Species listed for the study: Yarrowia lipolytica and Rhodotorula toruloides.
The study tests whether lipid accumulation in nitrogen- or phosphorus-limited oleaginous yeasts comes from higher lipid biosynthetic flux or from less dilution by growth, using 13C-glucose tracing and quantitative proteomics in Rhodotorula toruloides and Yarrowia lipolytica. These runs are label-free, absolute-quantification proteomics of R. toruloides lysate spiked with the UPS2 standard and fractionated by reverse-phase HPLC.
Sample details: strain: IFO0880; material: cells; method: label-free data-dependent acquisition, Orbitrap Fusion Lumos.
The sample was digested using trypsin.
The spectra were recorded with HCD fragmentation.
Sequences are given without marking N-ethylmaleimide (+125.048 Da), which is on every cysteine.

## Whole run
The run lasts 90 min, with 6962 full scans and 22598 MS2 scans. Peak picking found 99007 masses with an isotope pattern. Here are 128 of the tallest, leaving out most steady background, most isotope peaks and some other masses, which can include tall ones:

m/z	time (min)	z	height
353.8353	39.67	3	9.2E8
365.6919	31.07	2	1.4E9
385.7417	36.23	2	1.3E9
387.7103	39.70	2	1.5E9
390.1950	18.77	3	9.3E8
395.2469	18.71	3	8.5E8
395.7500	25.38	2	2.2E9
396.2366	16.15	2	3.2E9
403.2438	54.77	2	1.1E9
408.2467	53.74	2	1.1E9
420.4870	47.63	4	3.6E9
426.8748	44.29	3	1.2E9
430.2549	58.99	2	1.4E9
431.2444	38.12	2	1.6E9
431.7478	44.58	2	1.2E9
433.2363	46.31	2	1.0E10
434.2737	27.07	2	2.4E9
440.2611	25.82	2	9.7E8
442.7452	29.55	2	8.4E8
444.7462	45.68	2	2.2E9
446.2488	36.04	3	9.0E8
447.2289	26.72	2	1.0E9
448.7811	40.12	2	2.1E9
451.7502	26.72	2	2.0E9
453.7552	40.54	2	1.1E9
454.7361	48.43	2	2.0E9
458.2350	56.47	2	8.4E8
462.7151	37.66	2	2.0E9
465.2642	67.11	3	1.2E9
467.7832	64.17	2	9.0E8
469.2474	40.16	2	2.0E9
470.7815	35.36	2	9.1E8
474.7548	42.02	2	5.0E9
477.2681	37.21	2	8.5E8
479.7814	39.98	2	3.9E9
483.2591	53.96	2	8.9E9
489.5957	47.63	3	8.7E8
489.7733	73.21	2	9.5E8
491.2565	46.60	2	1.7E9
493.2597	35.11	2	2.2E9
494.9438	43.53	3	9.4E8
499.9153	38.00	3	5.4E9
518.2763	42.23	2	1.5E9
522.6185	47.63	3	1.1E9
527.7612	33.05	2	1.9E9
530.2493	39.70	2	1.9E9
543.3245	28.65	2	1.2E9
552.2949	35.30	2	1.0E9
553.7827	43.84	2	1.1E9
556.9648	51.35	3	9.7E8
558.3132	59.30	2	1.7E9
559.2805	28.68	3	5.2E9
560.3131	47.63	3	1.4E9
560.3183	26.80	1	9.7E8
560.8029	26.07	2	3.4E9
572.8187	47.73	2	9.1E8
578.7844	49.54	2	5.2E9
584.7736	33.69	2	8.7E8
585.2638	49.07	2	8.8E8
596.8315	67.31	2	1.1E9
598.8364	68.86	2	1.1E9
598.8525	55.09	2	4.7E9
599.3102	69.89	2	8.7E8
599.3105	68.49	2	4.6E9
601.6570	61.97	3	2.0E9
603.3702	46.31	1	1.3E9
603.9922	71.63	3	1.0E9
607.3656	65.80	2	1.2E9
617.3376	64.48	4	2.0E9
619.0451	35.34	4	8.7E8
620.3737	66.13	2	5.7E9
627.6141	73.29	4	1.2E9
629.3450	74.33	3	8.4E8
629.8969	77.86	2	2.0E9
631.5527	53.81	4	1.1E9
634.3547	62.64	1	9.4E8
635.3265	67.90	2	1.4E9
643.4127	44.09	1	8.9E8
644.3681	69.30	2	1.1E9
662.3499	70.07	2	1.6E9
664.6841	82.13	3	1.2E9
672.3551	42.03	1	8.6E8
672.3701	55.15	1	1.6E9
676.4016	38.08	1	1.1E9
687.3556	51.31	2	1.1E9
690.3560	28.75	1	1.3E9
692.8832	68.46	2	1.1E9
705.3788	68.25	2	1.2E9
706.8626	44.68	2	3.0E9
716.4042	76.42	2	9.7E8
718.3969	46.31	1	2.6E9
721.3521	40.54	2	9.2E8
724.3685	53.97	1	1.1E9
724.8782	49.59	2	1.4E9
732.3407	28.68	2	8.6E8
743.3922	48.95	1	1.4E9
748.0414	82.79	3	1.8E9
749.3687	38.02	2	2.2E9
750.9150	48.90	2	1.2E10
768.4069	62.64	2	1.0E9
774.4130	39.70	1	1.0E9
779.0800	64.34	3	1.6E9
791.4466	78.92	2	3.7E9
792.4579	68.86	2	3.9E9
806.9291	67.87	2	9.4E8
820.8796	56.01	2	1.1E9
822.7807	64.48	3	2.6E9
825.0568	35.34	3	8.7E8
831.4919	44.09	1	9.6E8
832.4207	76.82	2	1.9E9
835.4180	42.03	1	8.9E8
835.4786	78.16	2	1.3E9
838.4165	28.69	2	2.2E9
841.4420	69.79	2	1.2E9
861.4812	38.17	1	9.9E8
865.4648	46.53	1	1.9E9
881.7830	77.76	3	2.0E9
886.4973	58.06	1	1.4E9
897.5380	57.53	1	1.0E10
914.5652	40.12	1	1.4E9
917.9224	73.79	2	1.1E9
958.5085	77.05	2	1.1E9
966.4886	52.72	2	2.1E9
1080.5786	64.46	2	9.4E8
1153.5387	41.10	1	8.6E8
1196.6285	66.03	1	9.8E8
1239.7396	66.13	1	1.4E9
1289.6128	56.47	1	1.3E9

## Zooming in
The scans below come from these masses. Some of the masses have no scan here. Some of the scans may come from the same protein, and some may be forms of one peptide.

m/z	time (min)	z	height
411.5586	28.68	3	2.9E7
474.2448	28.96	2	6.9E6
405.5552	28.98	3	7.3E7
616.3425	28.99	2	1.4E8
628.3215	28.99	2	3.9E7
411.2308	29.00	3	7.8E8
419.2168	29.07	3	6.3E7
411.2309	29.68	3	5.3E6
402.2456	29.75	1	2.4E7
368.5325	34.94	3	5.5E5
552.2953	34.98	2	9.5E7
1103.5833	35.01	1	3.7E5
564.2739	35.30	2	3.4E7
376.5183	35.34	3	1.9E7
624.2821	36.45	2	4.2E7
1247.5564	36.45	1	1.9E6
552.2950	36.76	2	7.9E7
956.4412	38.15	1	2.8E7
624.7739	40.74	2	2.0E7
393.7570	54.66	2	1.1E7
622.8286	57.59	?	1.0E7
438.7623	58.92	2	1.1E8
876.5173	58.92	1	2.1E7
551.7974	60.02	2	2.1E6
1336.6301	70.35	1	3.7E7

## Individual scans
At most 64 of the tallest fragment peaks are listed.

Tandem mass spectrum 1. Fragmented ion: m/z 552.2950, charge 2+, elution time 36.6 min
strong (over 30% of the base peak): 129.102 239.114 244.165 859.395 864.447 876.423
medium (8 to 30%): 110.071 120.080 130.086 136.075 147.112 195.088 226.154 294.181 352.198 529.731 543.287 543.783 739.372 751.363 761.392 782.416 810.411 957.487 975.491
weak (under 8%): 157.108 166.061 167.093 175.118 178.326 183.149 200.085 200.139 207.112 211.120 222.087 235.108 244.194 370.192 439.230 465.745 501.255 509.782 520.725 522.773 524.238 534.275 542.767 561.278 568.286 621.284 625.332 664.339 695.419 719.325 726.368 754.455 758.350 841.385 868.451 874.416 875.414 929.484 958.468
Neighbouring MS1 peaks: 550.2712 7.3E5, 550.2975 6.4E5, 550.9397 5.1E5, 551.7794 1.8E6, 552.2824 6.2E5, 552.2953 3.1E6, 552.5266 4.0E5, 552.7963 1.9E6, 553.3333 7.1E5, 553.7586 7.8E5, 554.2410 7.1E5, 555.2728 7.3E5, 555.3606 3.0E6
Possible sequences:
- RPELENAFK	95%
Peak identities: 129.102 is y1-H2O | 352.198 is y6-H2O^2+ | 810.411 is b7 | 147.112 is y1 | 957.487 is b8 | 120.080 is immonium F | 543.783 is precursor-NH3^2+ | 739.372 is b6 | 130.086 is y1-NH3 | 543.287 is precursor-H2O^2+ | 294.181 is y2 | 782.416 is a7 | 625.332 is b5 | 929.484 is y8-H2O | 370.192 is b6^2+

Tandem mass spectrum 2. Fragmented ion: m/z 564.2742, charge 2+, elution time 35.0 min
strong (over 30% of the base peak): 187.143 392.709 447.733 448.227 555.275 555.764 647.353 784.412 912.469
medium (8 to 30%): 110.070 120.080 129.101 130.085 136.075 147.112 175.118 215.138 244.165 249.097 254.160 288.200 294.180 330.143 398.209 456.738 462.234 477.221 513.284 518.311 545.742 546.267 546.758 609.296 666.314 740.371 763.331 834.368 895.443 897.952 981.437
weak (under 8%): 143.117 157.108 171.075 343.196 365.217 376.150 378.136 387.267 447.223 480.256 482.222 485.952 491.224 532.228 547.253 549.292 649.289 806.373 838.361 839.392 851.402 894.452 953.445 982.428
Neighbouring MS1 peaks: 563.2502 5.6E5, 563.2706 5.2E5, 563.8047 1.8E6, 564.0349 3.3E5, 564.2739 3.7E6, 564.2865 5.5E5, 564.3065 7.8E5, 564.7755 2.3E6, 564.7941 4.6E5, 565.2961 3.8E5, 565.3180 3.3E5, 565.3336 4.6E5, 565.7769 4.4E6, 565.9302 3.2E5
Against scan 1, the neutral mass is about 23.96 Da heavier. Shared peaks include scan 1's y1 and y2. Shifted by that mass: scan 1's b5 to 649.289, b6 to 763.331, b7 to 834.368, b8 to 981.437.
Possible sequences:
- RPELENAFK, carrying an aluminium ion in place of three protons (+23.958 Da) at an undetermined site	90%
Peak identities: 555.275 is precursor-H2O^2+ | 555.764 is precursor-NH3^2+ | 129.101 is y1-H2O | 254.160 is b2 | 834.368 is b7 | 462.234 is y4-NH3 | 981.437 is b8 | 147.112 is y1 | 120.080 is immonium F | 763.331 is b6 | 294.180 is y2 | 130.085 is y1-NH3 | 477.221 is y8-H2O^2+ | 649.289 is b5 | 953.445 is y8-H2O | 806.373 is a7 | 482.222 is b8-H2O^2+ | 365.217 is y3 | 491.224 is b8^2+

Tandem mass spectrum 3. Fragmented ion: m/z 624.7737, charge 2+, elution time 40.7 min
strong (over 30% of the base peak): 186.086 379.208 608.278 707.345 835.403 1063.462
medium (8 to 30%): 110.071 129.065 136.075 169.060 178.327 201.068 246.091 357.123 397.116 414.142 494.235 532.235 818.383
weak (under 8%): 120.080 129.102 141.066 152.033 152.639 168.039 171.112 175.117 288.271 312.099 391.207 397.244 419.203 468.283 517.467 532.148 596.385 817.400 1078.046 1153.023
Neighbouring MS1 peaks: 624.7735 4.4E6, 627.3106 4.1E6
Possible sequences:
- GQCQVNN[Deamidated]GFR	99%
Peak identities: 1063.462 is y8 | 707.345 is y6 | 608.278 is y5 | 835.403 is y7 | 379.208 is y3 | 186.086 is b2 | 169.060 is b2-NH3 | 357.123 is internal QC | 818.383 is y7-NH3 | 414.142 is b3 | 532.235 is y8^2+ | 494.235 is y4 | 397.116 is b3-NH3 | 175.117 is y1 | 120.080 is immonium F

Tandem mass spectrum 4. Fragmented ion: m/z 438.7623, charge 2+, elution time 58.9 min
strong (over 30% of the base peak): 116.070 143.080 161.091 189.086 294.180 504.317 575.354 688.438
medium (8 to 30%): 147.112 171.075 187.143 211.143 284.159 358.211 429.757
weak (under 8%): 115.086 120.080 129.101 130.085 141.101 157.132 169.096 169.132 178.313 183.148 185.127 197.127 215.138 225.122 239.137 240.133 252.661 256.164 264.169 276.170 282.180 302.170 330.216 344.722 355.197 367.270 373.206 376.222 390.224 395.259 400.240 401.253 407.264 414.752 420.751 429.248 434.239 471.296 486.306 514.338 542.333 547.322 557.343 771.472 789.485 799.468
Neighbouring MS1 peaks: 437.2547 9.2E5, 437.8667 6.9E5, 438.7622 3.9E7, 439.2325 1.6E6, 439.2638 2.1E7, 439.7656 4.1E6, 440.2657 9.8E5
Possible sequences:
- STLAPLFK	99%
Peak identities: 688.438 is y6 | 504.317 is y4 | 575.354 is y5 | 161.091 is a2 | 189.086 is b2 | 294.180 is y2 | 284.159 is b3-H2O | 429.757 is precursor-H2O^2+ | 211.143 is internal PL | 187.143 is internal TL-CO | 358.211 is internal PLF | 171.075 is b2-H2O | 147.112 is y1 | 252.661 is y4^2+ | 282.180 is internal LAP | 183.148 is internal PL-CO | 429.248 is internal APLF | 215.138 is internal TL | 129.101 is y1-H2O | 407.264 is y3 | 157.132 is internal LA-CO | 185.127 is internal LA | 789.485 is y7 | 197.127 is internal TL-H2O | 302.170 is b3 | 276.170 is y2-H2O | 130.085 is y1-NH3 | 120.080 is immonium F | 486.306 is y4-H2O | 355.197 is b4-H2O | 169.096 is internal AP | 344.722 is y6^2+ | 373.206 is b4 | 141.101 is internal AP-CO | 771.472 is y7-H2O

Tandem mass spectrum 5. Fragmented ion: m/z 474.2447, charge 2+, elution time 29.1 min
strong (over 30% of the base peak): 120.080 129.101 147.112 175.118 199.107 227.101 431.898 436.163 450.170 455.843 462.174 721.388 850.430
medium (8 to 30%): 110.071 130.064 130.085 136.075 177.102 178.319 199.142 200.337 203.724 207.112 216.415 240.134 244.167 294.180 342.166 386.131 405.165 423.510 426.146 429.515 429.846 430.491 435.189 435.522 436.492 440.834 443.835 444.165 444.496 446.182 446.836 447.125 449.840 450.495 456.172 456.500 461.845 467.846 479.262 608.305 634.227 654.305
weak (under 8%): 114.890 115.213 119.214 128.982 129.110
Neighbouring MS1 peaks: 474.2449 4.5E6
Against scan 1, the neutral mass is about 156.10 Da lighter. The peaks in common include scan 1's y1 and y2. Shifted by that mass: scan 1's b7 to 654.305 (b6 here).
Possible sequences:
- PELENAFK	99%
Peak identities: 721.388 is y6 | 850.430 is y7 | 199.107 is a2 | 227.101 is b2 | 120.080 is immonium F | 147.112 is y1 | 129.101 is y1-H2O | 294.180 is y2 | 608.305 is y5 | 130.085 is y1-NH3 | 479.262 is y4 | 654.305 is b6 | 240.134 is y4^2+

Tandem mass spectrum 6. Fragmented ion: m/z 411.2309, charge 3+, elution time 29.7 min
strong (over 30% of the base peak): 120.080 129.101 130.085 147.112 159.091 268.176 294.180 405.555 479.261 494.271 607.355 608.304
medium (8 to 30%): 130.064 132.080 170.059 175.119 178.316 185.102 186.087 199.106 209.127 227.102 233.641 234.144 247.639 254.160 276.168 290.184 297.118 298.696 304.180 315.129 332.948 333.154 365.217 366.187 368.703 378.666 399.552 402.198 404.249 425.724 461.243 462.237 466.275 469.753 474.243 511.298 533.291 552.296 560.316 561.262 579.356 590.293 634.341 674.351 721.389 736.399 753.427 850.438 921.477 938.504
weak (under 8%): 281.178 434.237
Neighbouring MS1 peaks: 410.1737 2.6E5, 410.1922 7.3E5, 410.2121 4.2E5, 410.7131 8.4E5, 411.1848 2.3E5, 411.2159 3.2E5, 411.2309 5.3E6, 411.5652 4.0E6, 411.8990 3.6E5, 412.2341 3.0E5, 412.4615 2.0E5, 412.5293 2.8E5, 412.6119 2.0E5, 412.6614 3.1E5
Against scan 1, the neutral mass is about 128.10 Da heavier. Shared peaks include scan 1's y1 and y2. Shifted by that mass, divided by the ion's charge: that scan's b5 to 753.427 (b6 here), b6^2+ to 434.237 (b7^2+ here), b7 to 938.504 (b8 here).
Possible sequences:
- KRPELENAFK	99%
Peak identities: 120.080 is immonium F | 494.271 is b4-NH3 | 129.101 is y1-H2O | 147.112 is y1 | 268.176 is b2-NH3 | 479.261 is y4 | 130.085 is y1-NH3 | 294.180 is y2 | 607.355 is b5-NH3 | 405.555 is precursor-NH3^3+ | 608.304 is y5 | 425.724 is y7^2+ | 736.399 is b6-NH3 | 247.639 is b4-NH3^2+ | 552.296 is y9^2+ | 850.438 is y7 | 365.217 is y3 | 304.180 is b5-NH3^2+ | 227.102 is internal PE | 368.703 is b6-NH3^2+ | 590.293 is y5-H2O | 753.427 is b6 | 199.106 is internal PE-CO | 511.298 is b4 | 721.389 is y6 | 461.243 is b8-NH3^2+ | 186.087 is internal NA | 297.118 is internal ENA-H2O | 315.129 is internal ENA | 333.154 is internal NAF | 462.237 is y4-NH3 | 938.504 is b8 | 921.477 is b8-NH3 | 474.243 is y8^2+ | 254.160 is internal RP | 469.753 is b8^2+ | 434.237 is b7^2+

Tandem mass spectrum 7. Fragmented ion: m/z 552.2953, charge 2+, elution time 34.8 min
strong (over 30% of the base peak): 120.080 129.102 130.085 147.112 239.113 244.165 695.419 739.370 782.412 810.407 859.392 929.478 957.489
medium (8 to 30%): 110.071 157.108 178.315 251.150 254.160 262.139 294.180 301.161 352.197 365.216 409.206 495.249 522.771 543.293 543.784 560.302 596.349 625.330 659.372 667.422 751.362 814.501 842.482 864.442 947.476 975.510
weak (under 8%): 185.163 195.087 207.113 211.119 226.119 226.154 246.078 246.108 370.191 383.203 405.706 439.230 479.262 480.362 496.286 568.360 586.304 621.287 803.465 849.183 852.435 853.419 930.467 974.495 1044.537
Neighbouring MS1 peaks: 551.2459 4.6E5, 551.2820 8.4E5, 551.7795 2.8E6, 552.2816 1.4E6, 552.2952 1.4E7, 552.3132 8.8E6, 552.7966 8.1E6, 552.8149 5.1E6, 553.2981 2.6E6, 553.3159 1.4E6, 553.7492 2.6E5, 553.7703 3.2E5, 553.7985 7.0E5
The same precursor as scan 1, but 2 min earlier. Recurring here: that scan's b5, b6, b6^2+, b7, b8, y1 and y2.
Possible sequences:
- RPELENAFK	99%
Peak identities: 957.489 is b8 | 147.112 is y1 | 810.407 is b7 | 120.080 is immonium F | 129.102 is y1-H2O | 739.370 is b6 | 130.085 is y1-NH3 | 929.478 is y8-H2O | 782.412 is a7 | 294.180 is y2 | 543.784 is precursor-NH3^2+ | 352.197 is y6-H2O^2+ | 625.330 is b5 | 543.293 is precursor-H2O^2+ | 947.476 is y8 | 254.160 is b2 | 365.216 is y3 | 370.191 is b6^2+ | 383.203 is b3 | 405.706 is b7^2+ | 479.262 is y4 | 930.467 is y8-NH3 | 496.286 is b4
Likely also present: GSRPVVVFDK (2+), giving 262.139 is y2 | 301.161 is b3 | 409.206 is y3 | 596.349 is b6 | 695.419 is b7 | 803.465 is y7 | 842.482 is b8

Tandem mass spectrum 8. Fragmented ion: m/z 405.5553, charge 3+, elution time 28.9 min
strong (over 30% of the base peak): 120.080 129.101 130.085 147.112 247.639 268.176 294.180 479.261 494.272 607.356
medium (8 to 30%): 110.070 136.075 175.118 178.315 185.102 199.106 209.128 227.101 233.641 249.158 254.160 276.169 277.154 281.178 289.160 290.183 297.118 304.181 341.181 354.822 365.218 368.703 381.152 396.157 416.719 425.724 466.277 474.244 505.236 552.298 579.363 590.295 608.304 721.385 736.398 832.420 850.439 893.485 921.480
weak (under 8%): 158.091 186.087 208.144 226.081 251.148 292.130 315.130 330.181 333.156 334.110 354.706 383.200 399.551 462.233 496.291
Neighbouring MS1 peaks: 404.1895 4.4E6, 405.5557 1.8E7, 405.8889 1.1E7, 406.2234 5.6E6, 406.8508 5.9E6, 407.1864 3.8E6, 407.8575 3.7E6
Possible sequences: not identified

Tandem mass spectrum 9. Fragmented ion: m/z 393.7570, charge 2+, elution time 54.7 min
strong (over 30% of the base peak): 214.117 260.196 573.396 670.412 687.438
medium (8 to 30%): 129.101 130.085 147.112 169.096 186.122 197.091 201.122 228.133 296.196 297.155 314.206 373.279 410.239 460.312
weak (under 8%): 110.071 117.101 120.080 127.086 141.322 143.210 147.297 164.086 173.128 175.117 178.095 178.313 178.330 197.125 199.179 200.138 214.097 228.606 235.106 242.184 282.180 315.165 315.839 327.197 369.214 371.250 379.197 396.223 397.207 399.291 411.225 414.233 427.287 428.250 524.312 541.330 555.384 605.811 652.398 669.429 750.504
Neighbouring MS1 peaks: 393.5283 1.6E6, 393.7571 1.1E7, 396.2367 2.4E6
Possible sequences:
- VNLSILK	99%
Peak identities: 687.438 is y6 | 573.396 is y5 | 670.412 is y6-NH3 | 260.196 is y2 | 214.117 is b2 | 460.312 is y4 | 147.112 is y1 | 197.091 is b2-NH3 | 296.196 is internal LSI-H2O | 297.155 is internal NLS-H2O | 373.279 is y3 | 228.133 is internal NL | 130.085 is y1-NH3 | 129.101 is y1-H2O | 201.122 is internal LS | 314.206 is internal LSI | 186.122 is a2 | 327.197 is b3 | 200.138 is internal NL-CO | 242.184 is y2-H2O | 428.250 is internal NLSI | 173.128 is internal LS-CO | 315.165 is internal NLS | 396.223 is b4-H2O | 397.207 is b4-NH3 | 669.429 is y6-H2O | 427.287 is internal LSIL | 555.384 is y5-H2O | 414.233 is b4

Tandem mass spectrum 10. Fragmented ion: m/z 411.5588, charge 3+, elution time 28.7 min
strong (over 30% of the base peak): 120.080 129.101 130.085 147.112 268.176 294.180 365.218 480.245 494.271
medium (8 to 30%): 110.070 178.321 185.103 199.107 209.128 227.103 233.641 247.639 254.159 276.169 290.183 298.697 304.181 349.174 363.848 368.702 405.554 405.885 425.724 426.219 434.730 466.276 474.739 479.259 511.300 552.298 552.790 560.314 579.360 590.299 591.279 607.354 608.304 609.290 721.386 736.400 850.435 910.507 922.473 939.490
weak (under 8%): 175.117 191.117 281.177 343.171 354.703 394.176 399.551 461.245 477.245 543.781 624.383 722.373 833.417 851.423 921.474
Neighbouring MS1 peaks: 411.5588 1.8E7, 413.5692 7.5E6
Against scan 6, this peptide measures about 0.98 Da heavier. Shared peaks include scan 6's b4, y1, y2 and y3. Moved by the same mass, divided by the ion's charge: scan 6's b7^2+ to 434.730, b8 to 939.490, y4 to 480.245, y5 to 609.290, y6 to 722.373.
Possible sequences:
- KRPELEN[Deamidated]AFK	98%
Peak identities: 120.080 is immonium F | 494.271 is b4-NH3 | 268.176 is b2-NH3 | 129.101 is y1-H2O | 294.180 is y2 | 130.085 is y1-NH3 | 147.112 is y1 | 480.245 is y4 | 365.218 is y3 | 247.639 is b4-NH3^2+ | 607.354 is b5-NH3 | 609.290 is y5 | 425.724 is b7-H2O^2+ | 511.300 is b4 | 736.400 is b6-NH3 | 227.103 is internal PE | 405.885 is precursor-NH3^3+ | 850.435 is b7-H2O | 591.279 is y5-H2O | 304.181 is b5-NH3^2+ | 368.702 is b6-NH3^2+ | 199.107 is internal PE-CO | 552.790 is y9^2+ | 254.159 is internal RP | 474.739 is y8^2+ | 276.169 is y2-H2O | 426.219 is y7^2+ | 405.554 is precursor-H2O^3+ | 939.490 is b8 | 434.730 is b7^2+ | 922.473 is b8-NH3 | 624.383 is b5 | 851.423 is y7 | 543.781 is b9^2+ | 722.373 is y6 | 921.474 is b8-H2O | 461.245 is b8-H2O^2+ | 833.417 is y7-H2O

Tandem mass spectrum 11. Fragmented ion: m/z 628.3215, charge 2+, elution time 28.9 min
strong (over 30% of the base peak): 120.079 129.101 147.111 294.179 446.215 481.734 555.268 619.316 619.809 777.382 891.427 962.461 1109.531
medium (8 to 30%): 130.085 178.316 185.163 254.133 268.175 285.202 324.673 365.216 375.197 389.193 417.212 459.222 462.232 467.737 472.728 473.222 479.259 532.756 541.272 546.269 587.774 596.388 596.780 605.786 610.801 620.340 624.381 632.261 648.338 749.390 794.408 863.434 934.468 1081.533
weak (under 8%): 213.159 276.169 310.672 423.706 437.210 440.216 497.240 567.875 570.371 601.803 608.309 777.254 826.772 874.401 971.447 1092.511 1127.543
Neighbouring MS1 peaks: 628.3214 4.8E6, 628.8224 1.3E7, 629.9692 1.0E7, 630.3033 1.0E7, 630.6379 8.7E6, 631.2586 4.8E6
Compared with scan 6, this peptide measures about 23.96 Da heavier. Recurring here: scan 6's y1, y2, y3 and y4. Moved by the same mass, divided by the ion's charge: scan 6's b6 to 777.382, b7^2+ to 446.215, b8 to 962.461, b8^2+ to 481.734, y5 to 632.261.
Possible sequences:
- KRPELENAFK, carrying an aluminium ion in place of three protons (+23.958 Da) at an undetermined site	90%
Peak identities: 962.461 is b8 | 619.809 is precursor-NH3^2+ | 619.316 is precursor-H2O^2+ | 294.179 is y2 | 1109.531 is b9 | 891.427 is b7 | 481.734 is b8^2+ | 147.111 is y1 | 129.101 is y1-H2O | 446.215 is b7^2+ | 777.382 is b6 | 120.079 is immonium F | 555.268 is b9^2+ | 934.468 is a8 | 365.216 is y3 | 1081.533 is a9 | 479.259 is y4 | 130.085 is y1-NH3 | 462.232 is y4-NH3 | 473.222 is b8-NH3^2+ | 624.381 is b5 | 389.193 is b6^2+ | 285.202 is b2 | 546.269 is b9-H2O^2+ | 268.175 is b2-NH3 | 472.728 is b8-H2O^2+ | 596.388 is a5 | 632.261 is y5 | 749.390 is a6 | 863.434 is a7 | 1092.511 is b9-NH3 | 437.210 is b7-H2O^2+ | 1127.543 is y9 | 971.447 is y8 | 874.401 is y7 | 276.169 is y2-H2O

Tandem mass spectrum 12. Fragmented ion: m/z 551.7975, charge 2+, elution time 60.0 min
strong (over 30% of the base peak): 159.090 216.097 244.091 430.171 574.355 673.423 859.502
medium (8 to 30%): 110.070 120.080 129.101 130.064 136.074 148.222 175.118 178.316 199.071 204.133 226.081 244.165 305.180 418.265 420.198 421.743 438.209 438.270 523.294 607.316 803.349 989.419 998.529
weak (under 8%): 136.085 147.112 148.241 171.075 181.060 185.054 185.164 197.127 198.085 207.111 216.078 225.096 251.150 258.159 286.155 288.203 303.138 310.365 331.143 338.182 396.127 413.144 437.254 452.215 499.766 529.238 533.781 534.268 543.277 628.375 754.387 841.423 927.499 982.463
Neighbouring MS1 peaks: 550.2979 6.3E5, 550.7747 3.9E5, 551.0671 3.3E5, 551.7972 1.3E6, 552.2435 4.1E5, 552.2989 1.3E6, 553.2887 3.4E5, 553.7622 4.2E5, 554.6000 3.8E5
Possible sequences:
- NEWVGVLTGK	99%
Peak identities: 859.502 is y8 | 574.355 is y6 | 673.423 is y7 | 244.091 is b2 | 216.097 is a2 | 159.090 is immonium W | 430.171 is b3 | 226.081 is b2-H2O | 305.180 is y3 | 418.265 is y4 | 129.101 is y1-H2O | 204.133 is y2 | 421.743 is y8-NH3^2+ | 529.238 is b4 | 413.144 is b3-NH3 | 543.277 is precursor-NH3^2+ | 147.112 is y1 | 258.159 is internal WV-CO | 286.155 is internal WV

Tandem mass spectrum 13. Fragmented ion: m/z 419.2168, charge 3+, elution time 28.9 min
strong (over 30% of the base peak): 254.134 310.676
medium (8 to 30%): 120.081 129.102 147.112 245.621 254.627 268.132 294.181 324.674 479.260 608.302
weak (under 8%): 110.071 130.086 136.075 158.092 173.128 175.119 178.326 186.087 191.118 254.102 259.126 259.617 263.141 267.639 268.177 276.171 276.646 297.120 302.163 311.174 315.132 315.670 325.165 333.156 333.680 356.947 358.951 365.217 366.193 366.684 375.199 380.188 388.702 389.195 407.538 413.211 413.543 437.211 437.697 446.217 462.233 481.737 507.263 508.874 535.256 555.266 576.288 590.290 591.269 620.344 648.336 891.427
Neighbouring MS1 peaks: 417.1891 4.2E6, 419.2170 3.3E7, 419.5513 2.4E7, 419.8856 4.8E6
The same neutral mass as scan 11, at another charge and at about the same time. A modification may sit on another residue here, which would move the fragments between the two sites. The peaks in common include scan 11's b7, b7^2+, b8^2+, b9^2+, y1, y2, y3 and y4.
Possible sequences:
- KRPELENAFK plus an aluminium ion in place of three protons (+23.958 Da), site not determined	90%
Peak identities: 324.674 is b5^2+ | 479.260 is y4 | 608.302 is y5 | 294.181 is y2 | 129.102 is y1-H2O | 120.081 is immonium F | 268.132 is b4^2+ | 147.112 is y1 | 462.233 is y4-NH3 | 648.336 is b5 | 590.290 is y5-H2O | 389.195 is b6^2+ | 130.086 is y1-NH3 | 365.217 is y3 | 333.156 is internal NAF | 535.256 is b4 | 413.543 is precursor-NH3^3+ | 446.217 is b7^2+ | 315.132 is internal ENA | 413.211 is precursor-H2O^3+ | 507.263 is a4 | 380.188 is b6-H2O^2+ | 620.344 is a5 | 259.126 is b4-H2O^2+ | 259.617 is b4-NH3^2+ | 481.737 is b8^2+ | 276.171 is y2-H2O | 891.427 is b7 | 297.120 is internal ENA-H2O | 268.177 is b2-NH3 | 437.211 is b7-H2O^2+ | 555.266 is b9^2+ | 315.670 is b5-H2O^2+ | 437.697 is y7^2+

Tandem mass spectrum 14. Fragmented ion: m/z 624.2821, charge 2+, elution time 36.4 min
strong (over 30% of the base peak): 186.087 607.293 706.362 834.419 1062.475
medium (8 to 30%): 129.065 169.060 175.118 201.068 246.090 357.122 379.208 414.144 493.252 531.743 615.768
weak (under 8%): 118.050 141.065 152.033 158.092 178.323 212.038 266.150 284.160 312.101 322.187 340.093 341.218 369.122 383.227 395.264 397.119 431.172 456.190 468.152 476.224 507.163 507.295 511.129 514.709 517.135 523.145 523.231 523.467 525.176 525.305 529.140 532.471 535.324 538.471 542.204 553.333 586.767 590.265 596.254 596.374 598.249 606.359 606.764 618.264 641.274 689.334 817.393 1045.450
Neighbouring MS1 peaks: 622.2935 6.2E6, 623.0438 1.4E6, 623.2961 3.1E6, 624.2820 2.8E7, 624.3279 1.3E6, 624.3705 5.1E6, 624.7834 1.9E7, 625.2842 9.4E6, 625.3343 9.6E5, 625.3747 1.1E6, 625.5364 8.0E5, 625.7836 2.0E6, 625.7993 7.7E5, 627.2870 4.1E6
Compared with scan 3, this peptide measures about 0.98 Da lighter. The peaks in common include that scan's b2, b3, y1 and y3. Shifted by that mass: scan 3's y4 to 493.252, y5 to 607.293, y6 to 706.362, y7 to 834.419, y8 to 1062.475.
Possible sequences:
- GQCQVNNGFR	99%
Peak identities: 1062.475 is y8 | 607.293 is y5 | 706.362 is y6 | 834.419 is y7 | 186.087 is b2 | 169.060 is b2-NH3 | 357.122 is internal QC | 531.743 is y8^2+ | 493.252 is y4 | 379.208 is y3 | 414.144 is b3 | 175.118 is y1 | 615.768 is precursor-NH3^2+ | 817.393 is y7-NH3 | 1045.450 is y8-NH3 | 523.231 is y8-NH3^2+ | 590.265 is y5-NH3 | 397.119 is b3-NH3 | 322.187 is y2 | 689.334 is y6-NH3 | 456.190 is internal CQV | 525.176 is b4-NH3 | 542.204 is b4 | 158.092 is a2 | 476.224 is y4-NH3 | 641.274 is b5

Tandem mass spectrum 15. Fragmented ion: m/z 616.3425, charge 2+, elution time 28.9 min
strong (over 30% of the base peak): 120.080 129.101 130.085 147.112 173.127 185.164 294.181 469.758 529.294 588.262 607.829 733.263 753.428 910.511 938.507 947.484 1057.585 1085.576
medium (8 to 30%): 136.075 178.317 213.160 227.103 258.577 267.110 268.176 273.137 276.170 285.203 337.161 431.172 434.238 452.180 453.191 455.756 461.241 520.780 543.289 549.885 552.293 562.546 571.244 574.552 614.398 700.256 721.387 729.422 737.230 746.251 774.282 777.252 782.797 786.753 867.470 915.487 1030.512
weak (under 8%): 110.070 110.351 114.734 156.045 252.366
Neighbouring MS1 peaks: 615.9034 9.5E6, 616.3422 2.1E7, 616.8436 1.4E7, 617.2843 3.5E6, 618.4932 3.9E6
The same neutral mass as scan 6, in a different charge state. Shared peaks include scan 6's b6, b7^2+, b8, b8^2+, y1, y2, y6 and y9^2+.
Possible sequences:
- KRPELENAFK	99%
Peak identities: 938.507 is b8 | 1085.576 is b9 | 910.511 is a8 | 147.112 is y1 | 1057.585 is a9 | 469.758 is b8^2+ | 120.080 is immonium F | 947.484 is y8 | 607.829 is precursor-NH3^2+ | 294.181 is y2 | 129.101 is y1-H2O | 753.428 is b6 | 130.085 is y1-NH3 | 268.176 is b2-NH3 | 867.470 is b7 | 285.203 is b2 | 543.289 is b9^2+ | 461.241 is b8-NH3^2+ | 276.170 is y2-H2O | 434.238 is b7^2+ | 227.103 is internal PE | 552.293 is y9^2+ | 721.387 is y6

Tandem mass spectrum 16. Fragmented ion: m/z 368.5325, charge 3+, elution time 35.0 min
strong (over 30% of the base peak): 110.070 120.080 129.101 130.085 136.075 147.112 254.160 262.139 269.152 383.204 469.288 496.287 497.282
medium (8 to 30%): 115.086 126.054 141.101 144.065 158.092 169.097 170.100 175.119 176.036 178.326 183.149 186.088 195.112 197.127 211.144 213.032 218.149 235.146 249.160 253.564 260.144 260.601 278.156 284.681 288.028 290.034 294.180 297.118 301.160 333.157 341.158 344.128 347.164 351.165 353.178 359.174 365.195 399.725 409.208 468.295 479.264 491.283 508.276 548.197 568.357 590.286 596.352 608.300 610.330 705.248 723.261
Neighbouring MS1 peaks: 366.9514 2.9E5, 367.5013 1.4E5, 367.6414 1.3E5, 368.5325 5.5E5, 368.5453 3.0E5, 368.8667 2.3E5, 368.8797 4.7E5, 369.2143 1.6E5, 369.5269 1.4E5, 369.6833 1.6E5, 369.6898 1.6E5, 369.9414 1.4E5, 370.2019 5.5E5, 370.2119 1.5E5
Same neutral mass as scan 7, at another charge and at about the same time. Shared peaks include scan 7's b2, b3, b4, y1, y2 and y4.
Possible sequences:
- RPELENAFK	98%
Peak identities: 129.101 is y1-H2O | 147.112 is y1 | 383.204 is b3 | 130.085 is y1-NH3 | 254.160 is b2 | 120.080 is immonium F | 496.287 is b4 | 479.264 is y4 | 294.180 is y2 | 365.195 is b3-H2O | 468.295 is a4 | 608.300 is y5 | 590.286 is y5-H2O | 333.157 is internal NAF

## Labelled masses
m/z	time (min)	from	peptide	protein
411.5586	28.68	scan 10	KRPELEN[Deamidated]AFK	Glutamate dehydrogenase (A0A2T0AFQ8)
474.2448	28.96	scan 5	PELENAFK	Glutamate dehydrogenase (A0A2T0AFQ8)
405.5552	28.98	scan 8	unassigned	-
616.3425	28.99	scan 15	KRPELENAFK	Glutamate dehydrogenase (A0A2T0AFQ8)
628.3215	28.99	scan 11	KRPELENAFK with an aluminium ion in place of three protons (+23.958 Da) (unlocalised)	Glutamate dehydrogenase (A0A2T0AFQ8)
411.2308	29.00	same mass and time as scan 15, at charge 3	KRPELENAFK	Glutamate dehydrogenase (A0A2T0AFQ8)
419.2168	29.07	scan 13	KRPELENAFK + an aluminium ion in place of three protons (+23.958 Da) (site open)	Glutamate dehydrogenase (A0A2T0AFQ8)
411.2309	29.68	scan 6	KRPELENAFK	Glutamate dehydrogenase (A0A2T0AFQ8)
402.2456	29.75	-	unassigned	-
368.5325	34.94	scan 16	RPELENAFK	Glutamate dehydrogenase (A0A2T0AFQ8)
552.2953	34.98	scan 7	RPELENAFK	Glutamate dehydrogenase (A0A2T0AFQ8)
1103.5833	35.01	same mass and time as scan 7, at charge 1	RPELENAFK	Glutamate dehydrogenase (A0A2T0AFQ8)
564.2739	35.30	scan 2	RPELENAFK and an aluminium ion in place of three protons (+23.958 Da), position not fixed by the fragments	Glutamate dehydrogenase (A0A2T0AFQ8)
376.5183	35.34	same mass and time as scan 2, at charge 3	RPELENAFK, carrying an aluminium ion in place of three protons (+23.958 Da) at an undetermined site	Glutamate dehydrogenase (A0A2T0AFQ8)
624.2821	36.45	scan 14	GQCQVNNGFR	Glutamate dehydrogenase (A0A2T0AFQ8)
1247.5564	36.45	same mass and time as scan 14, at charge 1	GQCQVNNGFR	Glutamate dehydrogenase (A0A2T0AFQ8)
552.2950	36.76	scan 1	RPELENAFK	Glutamate dehydrogenase (A0A2T0AFQ8)
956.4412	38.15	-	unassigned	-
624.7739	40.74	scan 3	GQCQVNN[Deamidated]GFR	Glutamate dehydrogenase (A0A2T0AFQ8)
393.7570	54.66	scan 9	VNLSILK	Glutamate dehydrogenase (A0A2T0AFQ8)
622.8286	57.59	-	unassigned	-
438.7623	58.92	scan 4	STLAPLFK	Glutamate dehydrogenase (A0A2T0AFQ8)
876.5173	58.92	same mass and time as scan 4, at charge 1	STLAPLFK	Glutamate dehydrogenase (A0A2T0AFQ8)
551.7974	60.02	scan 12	NEWVGVLTGK	Glutamate dehydrogenase (A0A2T0AFQ8)
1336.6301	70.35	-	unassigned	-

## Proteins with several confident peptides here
- Scans 1, 2, 3, 4, 5, 6, 7, 9, 10, 11, 12, 13, 14, 15 and 16: 7 peptides of Glutamate dehydrogenase (AAT19DRAFT_12248, A0A2T0AFQ8). These scans cover residues 23-40, 53-62, 82-88 and 169-178 of its 444 residues.